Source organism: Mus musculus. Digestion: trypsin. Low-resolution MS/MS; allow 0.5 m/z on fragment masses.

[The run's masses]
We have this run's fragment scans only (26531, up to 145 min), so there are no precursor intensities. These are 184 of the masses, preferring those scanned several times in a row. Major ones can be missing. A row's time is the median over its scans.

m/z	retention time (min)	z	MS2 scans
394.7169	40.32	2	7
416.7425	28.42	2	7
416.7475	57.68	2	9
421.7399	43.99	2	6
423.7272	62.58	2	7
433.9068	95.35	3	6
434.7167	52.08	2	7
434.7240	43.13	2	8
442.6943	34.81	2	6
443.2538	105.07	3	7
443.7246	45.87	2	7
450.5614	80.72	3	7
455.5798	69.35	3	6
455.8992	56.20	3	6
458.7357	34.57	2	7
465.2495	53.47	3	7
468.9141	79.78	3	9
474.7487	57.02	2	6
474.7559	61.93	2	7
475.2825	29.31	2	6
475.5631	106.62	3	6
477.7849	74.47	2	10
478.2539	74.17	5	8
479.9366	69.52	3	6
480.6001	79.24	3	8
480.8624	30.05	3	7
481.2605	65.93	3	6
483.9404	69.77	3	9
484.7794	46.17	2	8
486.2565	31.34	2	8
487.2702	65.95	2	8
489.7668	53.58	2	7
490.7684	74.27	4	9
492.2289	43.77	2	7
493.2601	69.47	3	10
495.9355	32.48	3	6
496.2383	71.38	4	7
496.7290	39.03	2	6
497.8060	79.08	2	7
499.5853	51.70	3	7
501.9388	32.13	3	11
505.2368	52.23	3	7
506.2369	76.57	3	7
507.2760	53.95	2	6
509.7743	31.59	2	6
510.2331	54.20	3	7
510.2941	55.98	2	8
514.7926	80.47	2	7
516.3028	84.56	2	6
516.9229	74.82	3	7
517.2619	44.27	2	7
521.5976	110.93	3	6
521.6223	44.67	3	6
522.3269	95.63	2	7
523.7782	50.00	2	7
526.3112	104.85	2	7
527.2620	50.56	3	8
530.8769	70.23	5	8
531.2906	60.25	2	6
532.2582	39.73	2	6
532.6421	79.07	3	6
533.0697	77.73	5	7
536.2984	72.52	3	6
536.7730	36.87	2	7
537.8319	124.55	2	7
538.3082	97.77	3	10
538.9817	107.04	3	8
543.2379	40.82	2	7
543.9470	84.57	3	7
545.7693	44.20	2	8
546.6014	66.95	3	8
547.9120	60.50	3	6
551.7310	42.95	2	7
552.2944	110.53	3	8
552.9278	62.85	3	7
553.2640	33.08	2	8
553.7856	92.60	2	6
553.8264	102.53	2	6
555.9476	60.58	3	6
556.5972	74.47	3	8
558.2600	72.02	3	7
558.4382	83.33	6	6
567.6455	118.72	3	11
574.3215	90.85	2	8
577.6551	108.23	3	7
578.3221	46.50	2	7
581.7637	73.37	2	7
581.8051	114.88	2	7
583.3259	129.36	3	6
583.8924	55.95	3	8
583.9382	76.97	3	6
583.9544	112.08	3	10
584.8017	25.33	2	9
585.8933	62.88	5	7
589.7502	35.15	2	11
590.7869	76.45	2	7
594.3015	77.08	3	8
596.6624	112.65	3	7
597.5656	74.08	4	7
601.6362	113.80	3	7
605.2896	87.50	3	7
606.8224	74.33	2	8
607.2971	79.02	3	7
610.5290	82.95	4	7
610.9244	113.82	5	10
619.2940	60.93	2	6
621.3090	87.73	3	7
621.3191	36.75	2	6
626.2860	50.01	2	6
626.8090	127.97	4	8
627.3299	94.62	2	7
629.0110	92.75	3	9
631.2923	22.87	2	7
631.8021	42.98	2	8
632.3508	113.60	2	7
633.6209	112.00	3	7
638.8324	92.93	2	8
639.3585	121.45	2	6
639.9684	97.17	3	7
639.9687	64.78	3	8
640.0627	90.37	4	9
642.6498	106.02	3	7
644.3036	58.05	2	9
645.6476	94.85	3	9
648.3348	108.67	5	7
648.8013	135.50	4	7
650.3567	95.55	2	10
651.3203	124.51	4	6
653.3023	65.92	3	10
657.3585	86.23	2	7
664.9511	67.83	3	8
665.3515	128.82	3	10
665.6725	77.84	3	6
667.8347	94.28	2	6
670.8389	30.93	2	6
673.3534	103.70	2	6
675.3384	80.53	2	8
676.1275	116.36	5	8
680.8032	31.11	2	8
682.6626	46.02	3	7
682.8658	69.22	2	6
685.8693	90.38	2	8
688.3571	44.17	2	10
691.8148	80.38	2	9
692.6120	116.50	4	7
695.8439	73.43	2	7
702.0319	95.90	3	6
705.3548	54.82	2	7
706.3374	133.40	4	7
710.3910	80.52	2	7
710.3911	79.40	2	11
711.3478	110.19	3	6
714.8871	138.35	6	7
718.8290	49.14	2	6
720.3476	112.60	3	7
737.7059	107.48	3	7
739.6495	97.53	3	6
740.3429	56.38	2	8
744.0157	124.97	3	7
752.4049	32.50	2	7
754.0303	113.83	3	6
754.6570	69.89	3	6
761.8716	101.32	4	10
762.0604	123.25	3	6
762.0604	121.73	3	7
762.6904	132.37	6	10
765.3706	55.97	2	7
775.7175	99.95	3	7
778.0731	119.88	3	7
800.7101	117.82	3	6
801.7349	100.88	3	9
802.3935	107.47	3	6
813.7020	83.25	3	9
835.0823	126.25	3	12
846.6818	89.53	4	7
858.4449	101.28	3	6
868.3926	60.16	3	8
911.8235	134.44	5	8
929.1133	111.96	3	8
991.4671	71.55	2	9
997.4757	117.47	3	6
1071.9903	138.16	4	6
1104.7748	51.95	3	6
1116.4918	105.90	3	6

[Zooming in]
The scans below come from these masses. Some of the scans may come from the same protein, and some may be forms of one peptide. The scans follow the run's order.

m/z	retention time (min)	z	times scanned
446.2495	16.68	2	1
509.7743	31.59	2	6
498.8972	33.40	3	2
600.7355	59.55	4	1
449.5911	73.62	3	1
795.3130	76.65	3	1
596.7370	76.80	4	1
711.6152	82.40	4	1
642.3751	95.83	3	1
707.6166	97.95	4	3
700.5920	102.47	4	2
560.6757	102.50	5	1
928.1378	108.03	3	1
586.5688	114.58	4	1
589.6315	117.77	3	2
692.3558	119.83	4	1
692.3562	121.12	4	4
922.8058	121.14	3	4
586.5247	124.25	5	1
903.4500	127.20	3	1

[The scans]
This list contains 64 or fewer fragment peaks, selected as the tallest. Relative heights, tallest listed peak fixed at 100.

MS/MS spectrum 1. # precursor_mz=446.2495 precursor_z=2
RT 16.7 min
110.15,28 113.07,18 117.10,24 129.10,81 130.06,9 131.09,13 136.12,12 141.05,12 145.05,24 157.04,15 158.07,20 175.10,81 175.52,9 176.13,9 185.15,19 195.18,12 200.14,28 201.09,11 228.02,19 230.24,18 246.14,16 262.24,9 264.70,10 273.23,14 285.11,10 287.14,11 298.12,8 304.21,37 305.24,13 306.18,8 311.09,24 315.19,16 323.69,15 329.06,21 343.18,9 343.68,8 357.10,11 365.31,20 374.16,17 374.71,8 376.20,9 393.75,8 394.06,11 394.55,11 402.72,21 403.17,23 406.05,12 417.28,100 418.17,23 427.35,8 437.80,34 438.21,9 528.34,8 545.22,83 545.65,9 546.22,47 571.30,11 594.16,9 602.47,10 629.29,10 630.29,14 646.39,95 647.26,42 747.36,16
Top hit: SGTTKIER
Confidence: 0.99
Runners-up: none
Labelled peaks: {"a2": 117.10, "b2": 145.05, "y1-17": 158.07, "y1": 175.10, "b3-18": 228.02, "b3": 246.14, "y2-17": 287.14, "y2": 304.21, "y5(2+)": 323.69, "y7(2+)": 402.72, "y3": 417.28, "y3 M+1": 418.17, "y4-17": 528.34, "y4": 545.22, "b6-17": 571.30, "y5": 646.39, "y5 M+1": 647.26, "y6": 747.36}

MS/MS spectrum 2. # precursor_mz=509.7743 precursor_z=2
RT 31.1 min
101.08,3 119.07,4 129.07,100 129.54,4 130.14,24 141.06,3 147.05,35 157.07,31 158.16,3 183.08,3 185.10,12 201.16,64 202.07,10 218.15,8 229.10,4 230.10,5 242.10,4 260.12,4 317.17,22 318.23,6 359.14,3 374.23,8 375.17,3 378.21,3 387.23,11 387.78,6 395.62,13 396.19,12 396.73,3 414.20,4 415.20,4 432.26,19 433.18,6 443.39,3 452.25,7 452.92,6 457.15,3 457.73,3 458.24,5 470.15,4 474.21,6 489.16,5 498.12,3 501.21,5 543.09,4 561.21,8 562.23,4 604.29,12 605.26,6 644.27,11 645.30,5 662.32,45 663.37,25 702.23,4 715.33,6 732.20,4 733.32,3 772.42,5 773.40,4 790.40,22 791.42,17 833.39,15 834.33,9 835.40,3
Top hit: DIKTEN(+0.98)GLK
Confidence: 0.99
Runners-up: none
Labelled peaks: {"y1-18": 129.07, "y1": 147.05, "a2": 201.16, "b2": 229.10, "y2": 260.12, "y3": 317.17, "y7(2+)": 395.62, "y4-18": 414.20, "y4": 432.26, "y4 M+1": 433.18, "y8(2+)": 452.25, "b4": 458.24, "y5": 561.21, "y6-18": 644.27, "y6": 662.32, "y6 M+1": 663.37, "b6": 702.23, "y7-18": 772.42, "y7": 790.40}

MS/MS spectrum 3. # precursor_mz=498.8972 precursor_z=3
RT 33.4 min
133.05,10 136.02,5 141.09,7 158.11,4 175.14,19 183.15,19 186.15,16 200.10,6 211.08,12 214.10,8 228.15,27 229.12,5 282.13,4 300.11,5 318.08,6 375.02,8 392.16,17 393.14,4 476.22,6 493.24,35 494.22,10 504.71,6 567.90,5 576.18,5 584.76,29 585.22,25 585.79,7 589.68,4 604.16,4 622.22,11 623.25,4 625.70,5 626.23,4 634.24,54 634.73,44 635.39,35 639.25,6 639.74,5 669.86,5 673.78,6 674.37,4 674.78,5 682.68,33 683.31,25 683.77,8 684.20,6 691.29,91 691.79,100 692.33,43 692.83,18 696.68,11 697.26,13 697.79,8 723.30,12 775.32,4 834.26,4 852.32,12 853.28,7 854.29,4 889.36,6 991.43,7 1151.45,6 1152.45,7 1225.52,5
Top hit: INVC(+57.02)RETETGC(+57.02)R
Confidence: 0.99
Runners-up: none
Labelled peaks: {"y1-17": 158.11, "y1": 175.14, "a2": 200.10, "b2-17": 211.08, "b2": 228.15, "y2-17": 318.08, "y3": 392.16, "y3 M+1": 393.14, "y4-17": 476.22, "y4": 493.24, "y4 M+1": 494.22, "y8(2+)": 504.71, "y9(2+)": 584.76, "y5-18": 604.16, "y5": 622.22, "y5 M+1": 623.25, "y10(2+)": 634.24, "y11(2+)": 691.79, "y6": 723.30, "y7": 852.32, "y7 M+1": 853.28, "y8-17": 991.43, "y9-17": 1151.45}

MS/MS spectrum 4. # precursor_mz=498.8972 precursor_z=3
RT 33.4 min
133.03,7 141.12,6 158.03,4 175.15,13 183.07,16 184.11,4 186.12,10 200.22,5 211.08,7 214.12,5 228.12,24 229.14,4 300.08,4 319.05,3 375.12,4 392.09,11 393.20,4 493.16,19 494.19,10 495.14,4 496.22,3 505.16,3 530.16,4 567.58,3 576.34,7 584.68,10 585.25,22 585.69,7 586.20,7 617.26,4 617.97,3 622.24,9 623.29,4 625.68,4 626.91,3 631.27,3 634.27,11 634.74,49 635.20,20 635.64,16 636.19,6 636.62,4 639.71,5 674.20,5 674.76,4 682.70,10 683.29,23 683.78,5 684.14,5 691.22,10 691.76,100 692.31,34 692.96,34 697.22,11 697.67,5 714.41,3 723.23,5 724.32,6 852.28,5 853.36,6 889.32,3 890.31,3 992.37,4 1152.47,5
Same precursor as scan 3 and at about the same time. Recurring here: that scan's y1, y3, y4, y5, y6, y7, y9(2+) and y11(2+).
Top hit: INVC(+57.02)RETETGC(+57.02)R
Confidence: 0.99
Runners-up: none
Labelled peaks: {"y1-17": 158.03, "y1": 175.15, "a2": 200.22, "b2-17": 211.08, "b2": 228.12, "y3-17": 375.12, "y3": 392.09, "y3 M+1": 393.20, "y4": 493.16, "y9(2+)": 584.68, "y5": 622.24, "y5 M+1": 623.29, "y10(2+)": 634.74, "y11-17(2+) or y11-18(2+)": 682.70, "y11(2+)": 691.76, "y6": 723.23, "y7": 852.28}

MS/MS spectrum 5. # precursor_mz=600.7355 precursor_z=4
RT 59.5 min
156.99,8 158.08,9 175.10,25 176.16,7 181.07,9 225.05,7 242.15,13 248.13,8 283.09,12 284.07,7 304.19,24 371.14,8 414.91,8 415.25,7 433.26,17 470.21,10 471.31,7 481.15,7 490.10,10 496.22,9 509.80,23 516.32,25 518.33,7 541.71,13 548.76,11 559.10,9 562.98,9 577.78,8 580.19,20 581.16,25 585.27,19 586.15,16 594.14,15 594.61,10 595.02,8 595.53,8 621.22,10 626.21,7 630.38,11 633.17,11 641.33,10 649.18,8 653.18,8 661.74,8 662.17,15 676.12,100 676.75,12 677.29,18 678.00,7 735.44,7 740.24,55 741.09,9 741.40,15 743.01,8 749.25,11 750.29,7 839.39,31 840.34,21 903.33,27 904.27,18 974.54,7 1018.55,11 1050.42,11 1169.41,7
Top hit: VN(+0.98)HKEEDSC(+57.02)SYFYC(+57.02)M(+15.99)EER
Confidence: 0.80
Runners-up: none
Labelled peaks: {"y1-17": 158.08, "y1": 175.10, "y2": 304.19, "y3-18": 415.25, "y3": 433.26, "b9-18(2+)": 541.71, "y4": 580.19, "b10-18(2+)": 585.27, "b10(2+)": 594.14, "b11(2+)": 676.12, "y5": 740.24, "y5 M+1": 741.09, "b12(2+)": 749.25, "y6": 903.33, "y6 M+1": 904.27, "y7": 1050.42, "b10-18": 1169.41}

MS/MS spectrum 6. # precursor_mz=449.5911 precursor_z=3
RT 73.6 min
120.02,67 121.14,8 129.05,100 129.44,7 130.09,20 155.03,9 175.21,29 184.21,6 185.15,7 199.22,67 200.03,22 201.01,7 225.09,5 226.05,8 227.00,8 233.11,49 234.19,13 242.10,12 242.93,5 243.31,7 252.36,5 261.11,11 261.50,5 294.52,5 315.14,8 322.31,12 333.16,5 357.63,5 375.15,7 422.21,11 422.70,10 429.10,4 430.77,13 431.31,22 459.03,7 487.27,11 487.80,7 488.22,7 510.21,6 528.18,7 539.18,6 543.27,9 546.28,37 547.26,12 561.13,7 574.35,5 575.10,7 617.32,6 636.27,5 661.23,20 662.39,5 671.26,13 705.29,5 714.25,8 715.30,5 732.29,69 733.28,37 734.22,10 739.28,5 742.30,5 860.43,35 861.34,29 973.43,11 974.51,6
Top hit: LIFLKADSHFR
Confidence: 0.99
Runners-up: none
Labelled peaks: {"Imm-F": 120.02, "y1": 175.21, "a2": 199.22, "b2": 227.00, "y5-18(2+) or y2": 322.31, "y7-17(2+) or y7-18(2+)": 422.21, "y7(2+)": 430.77, "b4 or y8(2+)": 487.27, "y4-18": 528.18, "y4": 546.28, "y4 M+1": 547.26, "y10(2+)": 617.32, "y5": 661.23, "y5 M+1": 662.39, "y6": 732.29, "y6 M+1": 733.28, "y7": 860.43, "y8": 973.43, "y8 M+1": 974.51}

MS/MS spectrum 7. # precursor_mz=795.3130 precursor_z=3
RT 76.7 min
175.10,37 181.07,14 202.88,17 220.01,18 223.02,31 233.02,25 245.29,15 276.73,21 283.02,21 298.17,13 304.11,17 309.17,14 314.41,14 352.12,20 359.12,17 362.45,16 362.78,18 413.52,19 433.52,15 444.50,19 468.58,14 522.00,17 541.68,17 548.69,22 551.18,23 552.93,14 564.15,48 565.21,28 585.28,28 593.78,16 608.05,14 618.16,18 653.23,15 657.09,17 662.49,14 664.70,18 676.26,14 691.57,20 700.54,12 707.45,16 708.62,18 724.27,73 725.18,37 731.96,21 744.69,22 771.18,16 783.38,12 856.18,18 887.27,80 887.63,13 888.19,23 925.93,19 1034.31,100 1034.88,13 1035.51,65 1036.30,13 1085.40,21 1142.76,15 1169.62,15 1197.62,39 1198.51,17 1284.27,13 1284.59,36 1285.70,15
Top hit: VN(+0.98)HKEEDSC(+57.02)SYFYC(+57.02)MEER
Confidence: 0.95
Runners-up: none
Labelled peaks: {"y1": 175.10, "y2": 304.11, "b3": 352.12, "y5(2+)": 362.78, "b9-18(2+)": 541.68, "b9(2+)": 551.18, "y4": 564.15, "b10-18(2+)": 585.28, "b11(2+)": 676.26, "y5": 724.27, "y5 M+1": 725.18, "y6": 887.27, "y7": 1034.31, "y16(2+)": 1085.40, "y17(2+)": 1142.76, "y8": 1197.62, "y8 M+1": 1198.51, "y9": 1284.59, "y9 M+1": 1285.70}

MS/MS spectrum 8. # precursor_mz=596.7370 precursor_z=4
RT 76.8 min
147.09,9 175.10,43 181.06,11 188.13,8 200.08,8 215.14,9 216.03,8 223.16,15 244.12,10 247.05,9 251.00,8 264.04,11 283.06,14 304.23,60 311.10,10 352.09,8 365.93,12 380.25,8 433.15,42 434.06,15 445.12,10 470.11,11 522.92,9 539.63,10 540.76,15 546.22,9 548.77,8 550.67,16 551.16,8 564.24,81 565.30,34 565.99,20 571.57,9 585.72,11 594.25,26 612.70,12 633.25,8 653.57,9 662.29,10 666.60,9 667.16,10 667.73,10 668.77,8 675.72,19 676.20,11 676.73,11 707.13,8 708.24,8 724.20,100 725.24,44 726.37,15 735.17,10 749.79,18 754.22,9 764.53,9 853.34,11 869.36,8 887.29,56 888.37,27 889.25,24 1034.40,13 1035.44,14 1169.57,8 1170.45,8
The same neutral mass as scan 7, at another charge and at about the same time. Recurring here: scan 7's b3, y1, y2, y4, y5, y6 and y7.
Top hit: VN(+0.98)HKEEDSC(+57.02)SYFYC(+57.02)MEER
Confidence: 0.95
Runners-up: none
Labelled peaks: {"y1": 175.10, "b2": 215.14, "y2": 304.23, "b3": 352.09, "y3": 433.15, "y3 M+1": 434.06, "y4-18": 546.22, "b9(2+)": 550.67, "y4": 564.24, "y4 M+1": 565.30, "b10(2+)": 594.25, "b11(2+)": 675.72, "y5": 724.20, "y5 M+1": 725.24, "b12(2+)": 749.79, "b7": 853.34, "y6-18": 869.36, "y6": 887.29, "y7": 1034.40, "b10-18": 1169.57, "b10-17": 1170.45}

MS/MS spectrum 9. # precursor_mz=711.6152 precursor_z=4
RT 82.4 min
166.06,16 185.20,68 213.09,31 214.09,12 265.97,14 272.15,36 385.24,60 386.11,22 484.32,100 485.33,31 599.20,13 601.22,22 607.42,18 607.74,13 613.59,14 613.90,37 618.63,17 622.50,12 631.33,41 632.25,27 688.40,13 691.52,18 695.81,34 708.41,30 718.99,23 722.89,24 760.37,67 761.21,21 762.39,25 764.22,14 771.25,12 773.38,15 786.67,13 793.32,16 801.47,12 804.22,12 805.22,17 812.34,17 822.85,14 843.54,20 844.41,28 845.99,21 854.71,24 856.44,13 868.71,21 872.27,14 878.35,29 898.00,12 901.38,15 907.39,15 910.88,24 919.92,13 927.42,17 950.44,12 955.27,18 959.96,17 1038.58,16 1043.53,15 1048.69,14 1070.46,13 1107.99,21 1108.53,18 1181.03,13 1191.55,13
Top hit: IVVHKESGEKEEHSFTVM(+15.99)EFVLPR
Confidence: 0.99
Runners-up: none
Labelled peaks: {"a2": 185.20, "b2": 213.09, "y2": 272.15, "y3": 385.24, "y3 M+1": 386.11, "y4": 484.32, "y4 M+1": 485.33, "y15(3+)": 622.50, "y5": 631.33, "b6-18": 688.40, "b18(3+)": 695.81, "y6": 760.37, "y6 M+1": 761.21, "y7": 907.39, "b16(2+)": 919.92, "b20(2+)": 1181.03}

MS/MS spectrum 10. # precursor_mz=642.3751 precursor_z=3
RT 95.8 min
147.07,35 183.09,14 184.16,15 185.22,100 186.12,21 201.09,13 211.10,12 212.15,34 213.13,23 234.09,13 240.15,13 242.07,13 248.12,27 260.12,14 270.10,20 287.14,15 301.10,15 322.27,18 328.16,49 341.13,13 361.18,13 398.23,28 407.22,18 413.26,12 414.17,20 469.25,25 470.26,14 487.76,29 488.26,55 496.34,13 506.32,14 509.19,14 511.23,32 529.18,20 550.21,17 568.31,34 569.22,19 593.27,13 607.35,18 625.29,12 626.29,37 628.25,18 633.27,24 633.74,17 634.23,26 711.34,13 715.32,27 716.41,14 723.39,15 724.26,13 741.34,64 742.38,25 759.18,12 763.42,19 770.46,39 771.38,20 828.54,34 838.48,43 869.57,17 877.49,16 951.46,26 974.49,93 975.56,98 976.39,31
Top hit: LVDIKGDPIPNEKVFIK
Confidence: 0.99
Runners-up: none
Labelled peaks: {"y1": 147.07, "a2": 185.22, "y2-18": 242.07, "y2": 260.12, "b3": 328.16, "y3": 407.22, "a4": 413.26, "y8(2+)": 487.76, "y4": 506.32, "y10(2+)": 593.27, "b6": 626.29, "y5": 634.23, "b7": 741.34, "b7 M+1": 742.38, "y6": 763.42, "b8": 838.48, "y7": 877.49, "b9": 951.46, "y8": 974.49}

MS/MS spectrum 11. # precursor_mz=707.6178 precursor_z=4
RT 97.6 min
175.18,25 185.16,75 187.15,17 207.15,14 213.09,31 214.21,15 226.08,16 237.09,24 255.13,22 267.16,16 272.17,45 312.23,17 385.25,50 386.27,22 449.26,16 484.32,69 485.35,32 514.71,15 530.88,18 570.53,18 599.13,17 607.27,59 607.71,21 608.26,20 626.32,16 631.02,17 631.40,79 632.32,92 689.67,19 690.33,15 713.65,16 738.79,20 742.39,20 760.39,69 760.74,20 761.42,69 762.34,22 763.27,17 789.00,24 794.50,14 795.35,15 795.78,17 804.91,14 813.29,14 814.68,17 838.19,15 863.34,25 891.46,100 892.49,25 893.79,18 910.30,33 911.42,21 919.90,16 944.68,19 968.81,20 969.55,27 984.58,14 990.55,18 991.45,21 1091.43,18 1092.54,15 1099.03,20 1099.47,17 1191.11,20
Relative to scan 9, the neutral mass is about 15.99 Da lighter. Recurring here: scan 9's b2, y2, y3, y4, y5 and y6. Moved by the same mass, divided by the ion's charge: that scan's b18(3+) to 690.33, y7 to 891.46.
Top hit: IVVHKESGEKEEHSFTVMEFVLPR
Confidence: 0.99
Runners-up: none
Labelled peaks: {"y1": 175.18, "a2": 185.16, "b2": 213.09, "y2-17": 255.13, "y2": 272.17, "b3": 312.23, "y3": 385.25, "b4": 449.26, "y4": 484.32, "y5": 631.40, "b18(3+)": 690.33, "y6-18": 742.39, "y6": 760.39, "b14(2+)": 795.35, "y7": 891.46, "y7 M+1": 892.49, "y8": 990.55, "b19(2+)": 1099.03}

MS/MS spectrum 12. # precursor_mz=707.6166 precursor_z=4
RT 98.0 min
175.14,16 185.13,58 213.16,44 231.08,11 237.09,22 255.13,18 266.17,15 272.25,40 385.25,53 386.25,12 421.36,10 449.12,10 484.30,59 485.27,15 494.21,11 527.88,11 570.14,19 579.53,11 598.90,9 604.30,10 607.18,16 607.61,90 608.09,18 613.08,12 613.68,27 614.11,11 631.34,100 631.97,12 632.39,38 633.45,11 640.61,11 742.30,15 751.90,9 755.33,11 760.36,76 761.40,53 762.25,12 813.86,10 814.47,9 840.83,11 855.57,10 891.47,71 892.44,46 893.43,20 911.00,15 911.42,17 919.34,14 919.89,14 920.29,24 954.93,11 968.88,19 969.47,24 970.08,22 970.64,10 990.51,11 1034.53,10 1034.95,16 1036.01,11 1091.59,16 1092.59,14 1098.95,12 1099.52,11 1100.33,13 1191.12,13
Same precursor as scan 11 and at about the same time. Recurring here: that scan's y1, y2, y3, y4, y5, y6, y7 and y8.
Top hit: IVVHKESGEKEEHSFTVMEFVLPR
Confidence: 0.99
Runners-up: none
Labelled peaks: {"y1": 175.14, "a2": 185.13, "b2": 213.16, "y2-17": 255.13, "y2": 272.25, "y3": 385.25, "y3 M+1": 386.25, "y4": 484.30, "y4 M+1": 485.27, "y5": 631.34, "b13(2+)": 751.90, "y6": 760.36, "y7": 891.47, "y7 M+1": 892.44, "b16(2+)": 919.34, "b17(2+)": 969.47, "y8": 990.51, "b18(2+)": 1034.53, "y9": 1091.59, "b19(2+)": 1098.95}

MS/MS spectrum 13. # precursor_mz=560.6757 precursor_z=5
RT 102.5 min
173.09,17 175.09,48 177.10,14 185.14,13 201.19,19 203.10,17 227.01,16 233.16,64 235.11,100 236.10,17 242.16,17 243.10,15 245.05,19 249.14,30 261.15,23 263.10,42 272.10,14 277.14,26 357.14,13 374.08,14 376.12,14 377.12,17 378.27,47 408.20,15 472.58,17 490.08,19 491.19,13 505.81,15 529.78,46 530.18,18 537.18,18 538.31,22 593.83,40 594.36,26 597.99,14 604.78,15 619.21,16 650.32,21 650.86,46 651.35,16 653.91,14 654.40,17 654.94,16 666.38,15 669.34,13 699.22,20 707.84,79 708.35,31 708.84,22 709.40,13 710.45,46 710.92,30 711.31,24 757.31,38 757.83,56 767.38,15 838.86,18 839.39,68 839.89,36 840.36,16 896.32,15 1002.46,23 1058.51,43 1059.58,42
Top hit: LSSSDEEDFLYVDIKGPTHEFSKR
Confidence: 0.99
Runners-up: none
Labelled peaks: {"a2": 173.09, "y1": 175.09, "b2": 201.19, "b4-18": 357.14, "y12(3+)": 472.58, "b5": 490.08, "y9(2+)": 529.78, "y4": 537.18, "y10(2+)": 593.83, "b6": 619.21, "y11(2+)": 650.32, "y5": 666.38, "y12(2+)": 707.84, "y13(2+)": 757.83, "y14(2+)": 839.39, "y23(3+)": 896.32, "y9": 1058.51}

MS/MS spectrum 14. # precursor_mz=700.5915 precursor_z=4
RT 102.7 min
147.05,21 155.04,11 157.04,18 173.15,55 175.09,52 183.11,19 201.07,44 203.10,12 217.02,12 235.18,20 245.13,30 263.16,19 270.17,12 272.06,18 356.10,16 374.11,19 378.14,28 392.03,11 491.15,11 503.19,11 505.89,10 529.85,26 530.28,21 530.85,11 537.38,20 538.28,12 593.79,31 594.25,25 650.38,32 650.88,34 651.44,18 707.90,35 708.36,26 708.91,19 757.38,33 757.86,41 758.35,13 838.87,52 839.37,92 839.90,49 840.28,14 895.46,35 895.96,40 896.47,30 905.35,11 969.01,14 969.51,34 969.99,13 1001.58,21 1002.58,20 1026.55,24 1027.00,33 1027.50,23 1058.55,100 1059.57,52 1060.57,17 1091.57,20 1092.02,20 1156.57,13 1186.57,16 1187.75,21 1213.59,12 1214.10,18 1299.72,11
The same neutral mass as scan 13, in a different charge state and at about the same time. Recurring here: that scan's y4, y9, y9(2+), y10(2+), y11(2+), y12(2+), y13(2+) and y14(2+).
Top hit: LSSSDEEDFLYVDIKGPTHEFSKR
Confidence: 0.99
Runners-up: none
Labelled peaks: {"y1-18": 157.04, "a2": 173.15, "y1": 175.09, "b2-18": 183.11, "b2": 201.07, "b3-18": 270.17, "y9(2+)": 529.85, "y4": 537.38, "y10(2+)": 593.79, "y11(2+)": 650.38, "y12(2+)": 707.90, "y13(2+)": 757.86, "y14(2+)": 839.37, "y15(2+)": 895.96, "y16(2+)": 969.51, "y8": 1001.58, "y17(2+)": 1027.00, "y9": 1058.55, "y9 M+1": 1059.57, "y10": 1186.57, "y11": 1299.72}

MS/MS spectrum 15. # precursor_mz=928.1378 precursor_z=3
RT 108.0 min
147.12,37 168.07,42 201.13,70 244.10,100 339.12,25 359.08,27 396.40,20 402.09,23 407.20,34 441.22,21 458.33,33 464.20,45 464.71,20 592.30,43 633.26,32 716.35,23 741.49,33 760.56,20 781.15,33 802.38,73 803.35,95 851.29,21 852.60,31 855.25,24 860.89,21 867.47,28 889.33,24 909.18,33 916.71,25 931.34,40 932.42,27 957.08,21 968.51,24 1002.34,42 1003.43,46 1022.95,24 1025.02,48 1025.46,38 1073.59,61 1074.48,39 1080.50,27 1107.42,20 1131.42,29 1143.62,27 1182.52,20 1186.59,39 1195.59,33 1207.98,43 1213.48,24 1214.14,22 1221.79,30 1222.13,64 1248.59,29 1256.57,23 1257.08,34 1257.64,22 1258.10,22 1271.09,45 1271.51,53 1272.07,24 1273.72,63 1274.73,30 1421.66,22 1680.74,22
Top hit: DIKTEN(+0.98)GLKQM(+15.99)SFSLAAEPIQGPYK
Confidence: 0.60
Runners-up: DIKTENGLKQ(+0.98)M(+15.99)SFSLAAEPIQGPYK - 0.10
The site of the modification is ambiguous.
Labelled peaks (top candidate): {"y1": 147.12, "a2": 201.13, "b3-18": 339.12, "y3": 407.20, "b4-17": 441.22, "b4": 458.33, "y4": 464.20, "y5": 592.30, "y7": 802.38, "b15(2+) or b8-17": 855.25, "y8": 931.34, "y8 M+1": 932.42, "y9": 1002.34, "y10": 1073.59, "y10 M+1": 1074.48, "y11": 1186.59, "y22(2+)": 1213.48, "y12": 1273.72, "y12 M+1": 1274.73}

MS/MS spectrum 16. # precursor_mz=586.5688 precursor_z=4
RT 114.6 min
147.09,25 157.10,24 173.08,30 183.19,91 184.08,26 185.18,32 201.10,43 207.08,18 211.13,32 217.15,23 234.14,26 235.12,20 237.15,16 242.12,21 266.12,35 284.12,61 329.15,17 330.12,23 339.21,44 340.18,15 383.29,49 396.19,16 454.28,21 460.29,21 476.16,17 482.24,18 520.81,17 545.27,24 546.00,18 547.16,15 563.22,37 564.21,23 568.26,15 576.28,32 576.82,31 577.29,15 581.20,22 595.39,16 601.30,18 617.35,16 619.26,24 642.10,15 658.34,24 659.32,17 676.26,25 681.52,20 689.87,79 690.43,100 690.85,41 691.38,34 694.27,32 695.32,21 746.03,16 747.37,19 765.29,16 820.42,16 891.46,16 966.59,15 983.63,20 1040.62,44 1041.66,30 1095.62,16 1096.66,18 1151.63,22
Top hit: QMSFSLAAEPIQGPYKIVVHK
Confidence: 0.99
Runners-up: none
Labelled peaks: {"y1": 147.09, "b2-18": 242.12, "y2-18": 266.12, "y2": 284.12, "b3-18": 329.15, "b3-17": 330.12, "y3": 383.29, "y12(3+)": 460.29, "b4-18": 476.16, "y4": 482.24, "y9(2+)": 520.81, "b5-18": 563.22, "b5": 581.20, "y5": 595.39, "y17(3+)": 617.35, "b6-18": 676.26, "y12(2+)": 689.87, "b6": 694.27, "b7-18": 747.37, "b7": 765.29, "y8-17": 966.59, "y8": 983.63, "y9": 1040.62, "y9 M+1": 1041.66, "y10-17": 1151.63}

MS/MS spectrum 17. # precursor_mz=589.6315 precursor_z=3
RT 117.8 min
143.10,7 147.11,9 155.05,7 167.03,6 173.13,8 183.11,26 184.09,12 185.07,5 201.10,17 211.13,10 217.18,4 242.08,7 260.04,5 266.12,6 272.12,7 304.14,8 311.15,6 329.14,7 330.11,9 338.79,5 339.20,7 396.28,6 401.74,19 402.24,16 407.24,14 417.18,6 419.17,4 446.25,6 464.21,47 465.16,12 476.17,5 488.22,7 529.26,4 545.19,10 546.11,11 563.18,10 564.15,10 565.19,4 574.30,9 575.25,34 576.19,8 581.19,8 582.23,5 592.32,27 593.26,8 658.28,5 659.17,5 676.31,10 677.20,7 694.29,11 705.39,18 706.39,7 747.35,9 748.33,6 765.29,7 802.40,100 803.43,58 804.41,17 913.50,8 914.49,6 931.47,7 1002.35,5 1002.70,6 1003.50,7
Compared with scan 16, this peptide measures about 576.37 Da lighter. The peaks in common include scan 16's b5, b6, b7 and y1. Moved by the same mass, divided by the ion's charge: scan 16's y8 to 407.24 (y3 here), y9 to 464.21 (y4 here), y12(2+) to 401.74 (y7(2+) here).
Top hit: QMSFSLAAEPIQGPYK
Confidence: 0.99
Runners-up: none
Labelled peaks: {"y1": 147.11, "b2-18": 242.08, "b2": 260.04, "b3-18": 329.14, "b3-17": 330.11, "y7(2+)": 401.74, "y3": 407.24, "y4-18": 446.25, "y4": 464.21, "y4 M+1": 465.16, "b4-18": 476.17, "b5-18": 563.18, "y5-18": 574.30, "y5-17": 575.25, "y5-17 M+1": 576.19, "b5": 581.19, "y5": 592.32, "y5 M+1": 593.26, "b6-18": 676.31, "b6": 694.29, "y6": 705.39, "y6 M+1": 706.39, "b7-18": 747.35, "b7": 765.29, "y7": 802.40, "y7 M+1": 803.43, "y8-18": 913.50, "y8": 931.47}

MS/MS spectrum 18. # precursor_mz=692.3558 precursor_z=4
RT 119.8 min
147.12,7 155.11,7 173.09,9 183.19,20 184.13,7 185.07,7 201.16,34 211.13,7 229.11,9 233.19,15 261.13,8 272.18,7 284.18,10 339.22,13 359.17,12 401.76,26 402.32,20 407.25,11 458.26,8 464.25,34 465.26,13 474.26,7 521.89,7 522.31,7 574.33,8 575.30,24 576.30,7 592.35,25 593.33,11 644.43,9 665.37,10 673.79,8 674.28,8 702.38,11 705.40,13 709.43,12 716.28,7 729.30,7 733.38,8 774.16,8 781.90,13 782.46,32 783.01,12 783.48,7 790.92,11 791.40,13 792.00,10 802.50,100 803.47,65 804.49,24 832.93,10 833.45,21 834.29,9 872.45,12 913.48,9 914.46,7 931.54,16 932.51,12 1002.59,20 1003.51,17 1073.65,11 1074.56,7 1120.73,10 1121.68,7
Compared with scan 2, the neutral mass is about 1747.86 Da heavier. The peaks in common include that scan's b2, b4, b6 and y1.
Top hit: DIKTEN(+0.98)GLKQMSFSLAAEPIQGPYK
Confidence: 0.95
Runners-up: none
Labelled peaks: {"y1": 147.12, "a2": 201.16, "b2-18": 211.13, "b2": 229.11, "b3-18": 339.22, "y7(2+)": 401.76, "y3": 407.25, "b4": 458.26, "y4": 464.25, "y4 M+1": 465.26, "y5-18": 574.33, "y5-17": 575.30, "y5-17 M+1": 576.30, "y5": 592.35, "y5 M+1": 593.33, "b12(2+)": 673.79, "b6": 702.38, "y6": 705.40, "b14(2+)": 790.92, "y7": 802.50, "y7 M+1": 803.47, "b8": 872.45, "y8-18": 913.48, "y8": 931.54, "y8 M+1": 932.51, "y9": 1002.59, "y10": 1073.65, "y10 M+1": 1074.56}

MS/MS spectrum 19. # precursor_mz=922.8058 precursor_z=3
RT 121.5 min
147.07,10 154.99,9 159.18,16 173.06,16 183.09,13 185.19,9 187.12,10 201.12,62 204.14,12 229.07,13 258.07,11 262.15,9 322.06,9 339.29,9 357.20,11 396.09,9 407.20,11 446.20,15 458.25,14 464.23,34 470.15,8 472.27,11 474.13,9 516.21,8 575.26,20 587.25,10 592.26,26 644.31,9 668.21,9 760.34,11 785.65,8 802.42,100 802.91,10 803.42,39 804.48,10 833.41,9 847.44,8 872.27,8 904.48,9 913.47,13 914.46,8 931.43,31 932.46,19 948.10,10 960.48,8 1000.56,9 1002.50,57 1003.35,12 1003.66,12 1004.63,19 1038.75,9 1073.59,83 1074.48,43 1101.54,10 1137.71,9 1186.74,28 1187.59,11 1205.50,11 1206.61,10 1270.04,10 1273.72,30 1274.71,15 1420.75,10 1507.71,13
Same neutral mass as scan 18, in a different charge state, but 2 min later. Recurring here: scan 18's y1, y3, y4, y5, y7, y8, y9 and y10.
Top hit: DIKTEN(+0.98)GLKQMSFSLAAEPIQGPYK
Confidence: 0.90
Runners-up: none
Labelled peaks: {"y1": 147.07, "a2": 201.12, "y3(2+)": 204.14, "b2": 229.07, "b3": 357.20, "y3": 407.20, "y4-18": 446.20, "b4": 458.25, "y4": 464.23, "y5-17": 575.26, "b5": 587.25, "y5": 592.26, "y7": 802.42, "b15(2+)": 847.44, "b8": 872.27, "y8-18": 913.47, "y8": 931.43, "y8 M+1": 932.46, "y17(2+)": 948.10, "b9": 1000.56, "y9": 1002.50, "y9 M+1": 1003.35, "y18(2+)": 1004.63, "y10": 1073.59, "y10 M+1": 1074.48, "y11": 1186.74, "y11 M+1": 1187.59, "y22(2+)": 1205.50, "y23(2+)": 1270.04, "y12": 1273.72, "y12 M+1": 1274.71, "y13": 1420.75, "y14": 1507.71}

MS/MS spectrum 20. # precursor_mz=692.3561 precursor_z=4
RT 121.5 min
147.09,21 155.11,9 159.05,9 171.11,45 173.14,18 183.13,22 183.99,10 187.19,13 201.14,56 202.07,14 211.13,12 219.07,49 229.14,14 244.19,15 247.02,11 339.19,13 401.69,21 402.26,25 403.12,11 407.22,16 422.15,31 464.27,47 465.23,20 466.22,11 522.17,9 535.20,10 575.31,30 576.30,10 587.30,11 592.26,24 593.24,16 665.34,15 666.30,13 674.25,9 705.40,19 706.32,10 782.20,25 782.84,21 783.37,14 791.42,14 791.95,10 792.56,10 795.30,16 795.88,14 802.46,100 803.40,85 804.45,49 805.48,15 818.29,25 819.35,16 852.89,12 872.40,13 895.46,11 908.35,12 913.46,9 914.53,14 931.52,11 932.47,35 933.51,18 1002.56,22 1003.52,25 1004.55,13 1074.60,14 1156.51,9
The same neutral mass as scan 19, in a different charge state and at about the same time. Shared peaks include that scan's b8, y1, y3, y4, y5, y7, y8 and y9.
Top hit: DIKTEN(+0.98)GLKQMSFSLAAEPIQGPYK
Confidence: 0.90
Runners-up: none
Labelled peaks: {"y1": 147.09, "a2": 201.14, "b2-18": 211.13, "b2": 229.14, "b3-18": 339.19, "y7(2+)": 401.69, "y3": 407.22, "y4": 464.27, "y4 M+1": 465.23, "y5-17": 575.31, "y5-17 M+1": 576.30, "b5": 587.30, "y5": 592.26, "y6": 705.40, "y6 M+1": 706.32, "y7": 802.46, "b8": 872.40, "y8-18": 913.46, "y8": 931.52, "y9": 1002.56}

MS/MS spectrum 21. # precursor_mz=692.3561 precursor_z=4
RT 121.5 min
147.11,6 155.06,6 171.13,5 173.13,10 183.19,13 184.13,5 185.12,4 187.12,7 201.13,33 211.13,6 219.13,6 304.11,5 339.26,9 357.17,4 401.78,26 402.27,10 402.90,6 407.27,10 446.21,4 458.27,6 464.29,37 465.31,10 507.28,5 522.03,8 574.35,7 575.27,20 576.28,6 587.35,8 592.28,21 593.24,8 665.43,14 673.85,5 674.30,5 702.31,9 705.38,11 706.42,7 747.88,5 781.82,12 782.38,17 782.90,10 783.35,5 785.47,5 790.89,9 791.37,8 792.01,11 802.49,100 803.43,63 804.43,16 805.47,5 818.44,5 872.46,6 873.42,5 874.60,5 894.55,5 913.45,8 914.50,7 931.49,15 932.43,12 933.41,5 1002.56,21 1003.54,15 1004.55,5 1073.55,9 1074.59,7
Same precursor as scan 20 and at about the same time. Recurring here: that scan's y3, y4, y5, y6, y7, y7(2+), y8 and y9.
Top hit: DIKTEN(+0.98)GLKQMSFSLAAEPIQGPYK
Confidence: 0.98
Runners-up: none
Labelled peaks: {"y1": 147.11, "a2": 201.13, "b2-18": 211.13, "b3-18": 339.26, "b3": 357.17, "y7(2+)": 401.78, "y3": 407.27, "y4-18": 446.21, "b4": 458.27, "y4": 464.29, "y4 M+1": 465.31, "y5-18": 574.35, "y5-17": 575.27, "y5-17 M+1": 576.28, "b5": 587.35, "y5": 592.28, "y5 M+1": 593.24, "b12(2+)": 673.85, "b6": 702.31, "y6": 705.38, "y6 M+1": 706.42, "b14-17(2+) or b14-18(2+)": 782.38, "y7-17": 785.47, "b14(2+)": 790.89, "y7": 802.49, "y7 M+1": 803.43, "b8": 872.46, "y8-18": 913.45, "y8": 931.49, "y9": 1002.56, "y9 M+1": 1003.54, "y10": 1073.55, "y10 M+1": 1074.59}

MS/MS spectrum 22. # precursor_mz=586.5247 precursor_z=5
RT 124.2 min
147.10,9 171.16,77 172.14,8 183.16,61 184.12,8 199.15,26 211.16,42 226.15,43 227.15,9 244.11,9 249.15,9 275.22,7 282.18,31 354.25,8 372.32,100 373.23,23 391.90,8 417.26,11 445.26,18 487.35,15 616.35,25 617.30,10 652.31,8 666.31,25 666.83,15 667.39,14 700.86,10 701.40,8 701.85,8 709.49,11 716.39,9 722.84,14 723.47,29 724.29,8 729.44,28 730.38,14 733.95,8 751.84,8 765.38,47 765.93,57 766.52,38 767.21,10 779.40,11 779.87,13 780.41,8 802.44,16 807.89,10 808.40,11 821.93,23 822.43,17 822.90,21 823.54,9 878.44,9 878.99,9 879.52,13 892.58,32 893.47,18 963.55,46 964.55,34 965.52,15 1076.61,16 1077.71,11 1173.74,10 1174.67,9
Top hit: VVSMDKM(+15.99)LRPLNELLPLAYIEDPKK
Confidence: 0.55
Runners-up: VVSM(+15.99)DKMLRPLNELLPLAYIEDPKK - 0.45
The site of the modification is ambiguous.
Labelled peaks (top candidate): {"y1": 147.10, "a2": 171.16, "b2": 199.15, "y2": 275.22, "y3-18": 354.25, "y3": 372.32, "y3 M+1": 373.23, "b4": 417.26, "y4": 487.35, "y5": 616.35, "y5 M+1": 617.30, "b12(2+) or y12(2+)": 700.86, "y6": 729.44, "y6 M+1": 730.38, "b13(2+) or y13(2+)": 765.38, "a7": 779.40, "b14(2+) or y14(2+)": 821.93, "y15(2+) or b15(2+)": 878.44, "y7": 892.58, "y7 M+1": 893.47, "y8": 963.55, "y8 M+1": 964.55, "y9 or b9": 1076.61, "y10 or b10": 1173.74}

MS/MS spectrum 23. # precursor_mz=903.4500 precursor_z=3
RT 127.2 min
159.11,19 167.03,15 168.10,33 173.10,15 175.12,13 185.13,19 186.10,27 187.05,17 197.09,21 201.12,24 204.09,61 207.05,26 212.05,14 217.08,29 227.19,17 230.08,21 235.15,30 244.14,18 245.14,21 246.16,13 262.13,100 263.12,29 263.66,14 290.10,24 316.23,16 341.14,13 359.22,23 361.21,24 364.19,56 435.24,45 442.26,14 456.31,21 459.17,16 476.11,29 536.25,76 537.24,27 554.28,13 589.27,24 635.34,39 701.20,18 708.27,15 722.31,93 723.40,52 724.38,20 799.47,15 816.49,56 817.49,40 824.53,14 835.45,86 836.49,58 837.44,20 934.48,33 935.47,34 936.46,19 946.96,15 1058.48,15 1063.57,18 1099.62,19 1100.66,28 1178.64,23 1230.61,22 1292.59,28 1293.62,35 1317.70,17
Top hit: FNVDLKVPN(+0.98)AMSVNDEVLSVTAC(+57.02)GK
Confidence: 0.90
Runners-up: none
Labelled peaks: {"y2-18": 186.10, "y2": 204.09, "b2-18": 244.14, "b2-17": 245.14, "b2": 262.13, "b6(2+)": 359.22, "b3": 361.21, "y3": 364.19, "y4": 435.24, "b4-17": 459.17, "b4": 476.11, "y5": 536.25, "y5 M+1": 537.24, "b5": 589.27, "y6": 635.34, "y7": 722.31, "y7 M+1": 723.40, "b7-17": 799.47, "b7": 816.49, "y8": 835.45, "y8 M+1": 836.49, "y9": 934.48, "y18(2+)": 946.96, "y10": 1063.57, "b10": 1099.62, "y11": 1178.64, "b11": 1230.61, "y12": 1292.59, "b12": 1317.70}

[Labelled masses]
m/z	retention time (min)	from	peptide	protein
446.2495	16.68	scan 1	SGTTKIER	Mug1
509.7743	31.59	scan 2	DIKTEN(+0.98)GLK	Mug1 (or a close relative)
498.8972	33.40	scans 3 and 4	INVC(+57.02)RETETGC(+57.02)R	Mug1
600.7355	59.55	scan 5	VN(+0.98)HKEEDSC(+57.02)SYFYC(+57.02)M(+15.99)EER (uncertain)	Mug1, if the peptide is right
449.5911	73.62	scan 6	LIFLKADSHFR	Mug1 (or a close relative)
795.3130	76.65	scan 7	VN(+0.98)HKEEDSC(+57.02)SYFYC(+57.02)MEER	Mug1
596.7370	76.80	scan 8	VN(+0.98)HKEEDSC(+57.02)SYFYC(+57.02)MEER	Mug1
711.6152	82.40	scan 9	IVVHKESGEKEEHSFTVM(+15.99)EFVLPR	Mug1
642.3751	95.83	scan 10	LVDIKGDPIPNEKVFIK	Mug1
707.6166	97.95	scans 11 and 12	IVVHKESGEKEEHSFTVMEFVLPR	Mug1
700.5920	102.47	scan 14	LSSSDEEDFLYVDIKGPTHEFSKR	Mug1
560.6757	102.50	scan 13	LSSSDEEDFLYVDIKGPTHEFSKR	Mug1
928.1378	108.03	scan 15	DIKTEN(+0.98)GLKQM(+15.99)SFSLAAEPIQGPYK (uncertain)	Mug1 (or a close relative), if the peptide is right
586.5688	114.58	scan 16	QMSFSLAAEPIQGPYKIVVHK	Mug1 (or a close relative)
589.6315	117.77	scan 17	QMSFSLAAEPIQGPYK	Mug1 (or a close relative)
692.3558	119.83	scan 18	DIKTEN(+0.98)GLKQMSFSLAAEPIQGPYK	Mug1 (or a close relative)
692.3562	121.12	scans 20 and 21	DIKTEN(+0.98)GLKQMSFSLAAEPIQGPYK	Mug1 (or a close relative)
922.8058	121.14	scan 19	DIKTEN(+0.98)GLKQMSFSLAAEPIQGPYK	Mug1 (or a close relative)
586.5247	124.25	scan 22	VVSMDKM(+15.99)LRPLNELLPLAYIEDPKK (site uncertain)	Mug1
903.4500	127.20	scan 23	FNVDLKVPN(+0.98)AMSVNDEVLSVTAC(+57.02)GK	Mug1

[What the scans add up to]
- Scans 1, 2, 3, 4, 6, 7, 8, 9, 10, 11, 12, 13, 14, 16, 17, 18, 19, 20, 21, 22 and 23: 13 peptides of Murinoglobulin-1 (Mug1, P28665). These scans cover residues 94-117, 148-172, 180-253, 266-277, 328-335, 340-350, 361-377 and 413-430 of its 1476 residues. 5 of the peptides could also come from a close relative. Scans 5 and 15 may belong here too.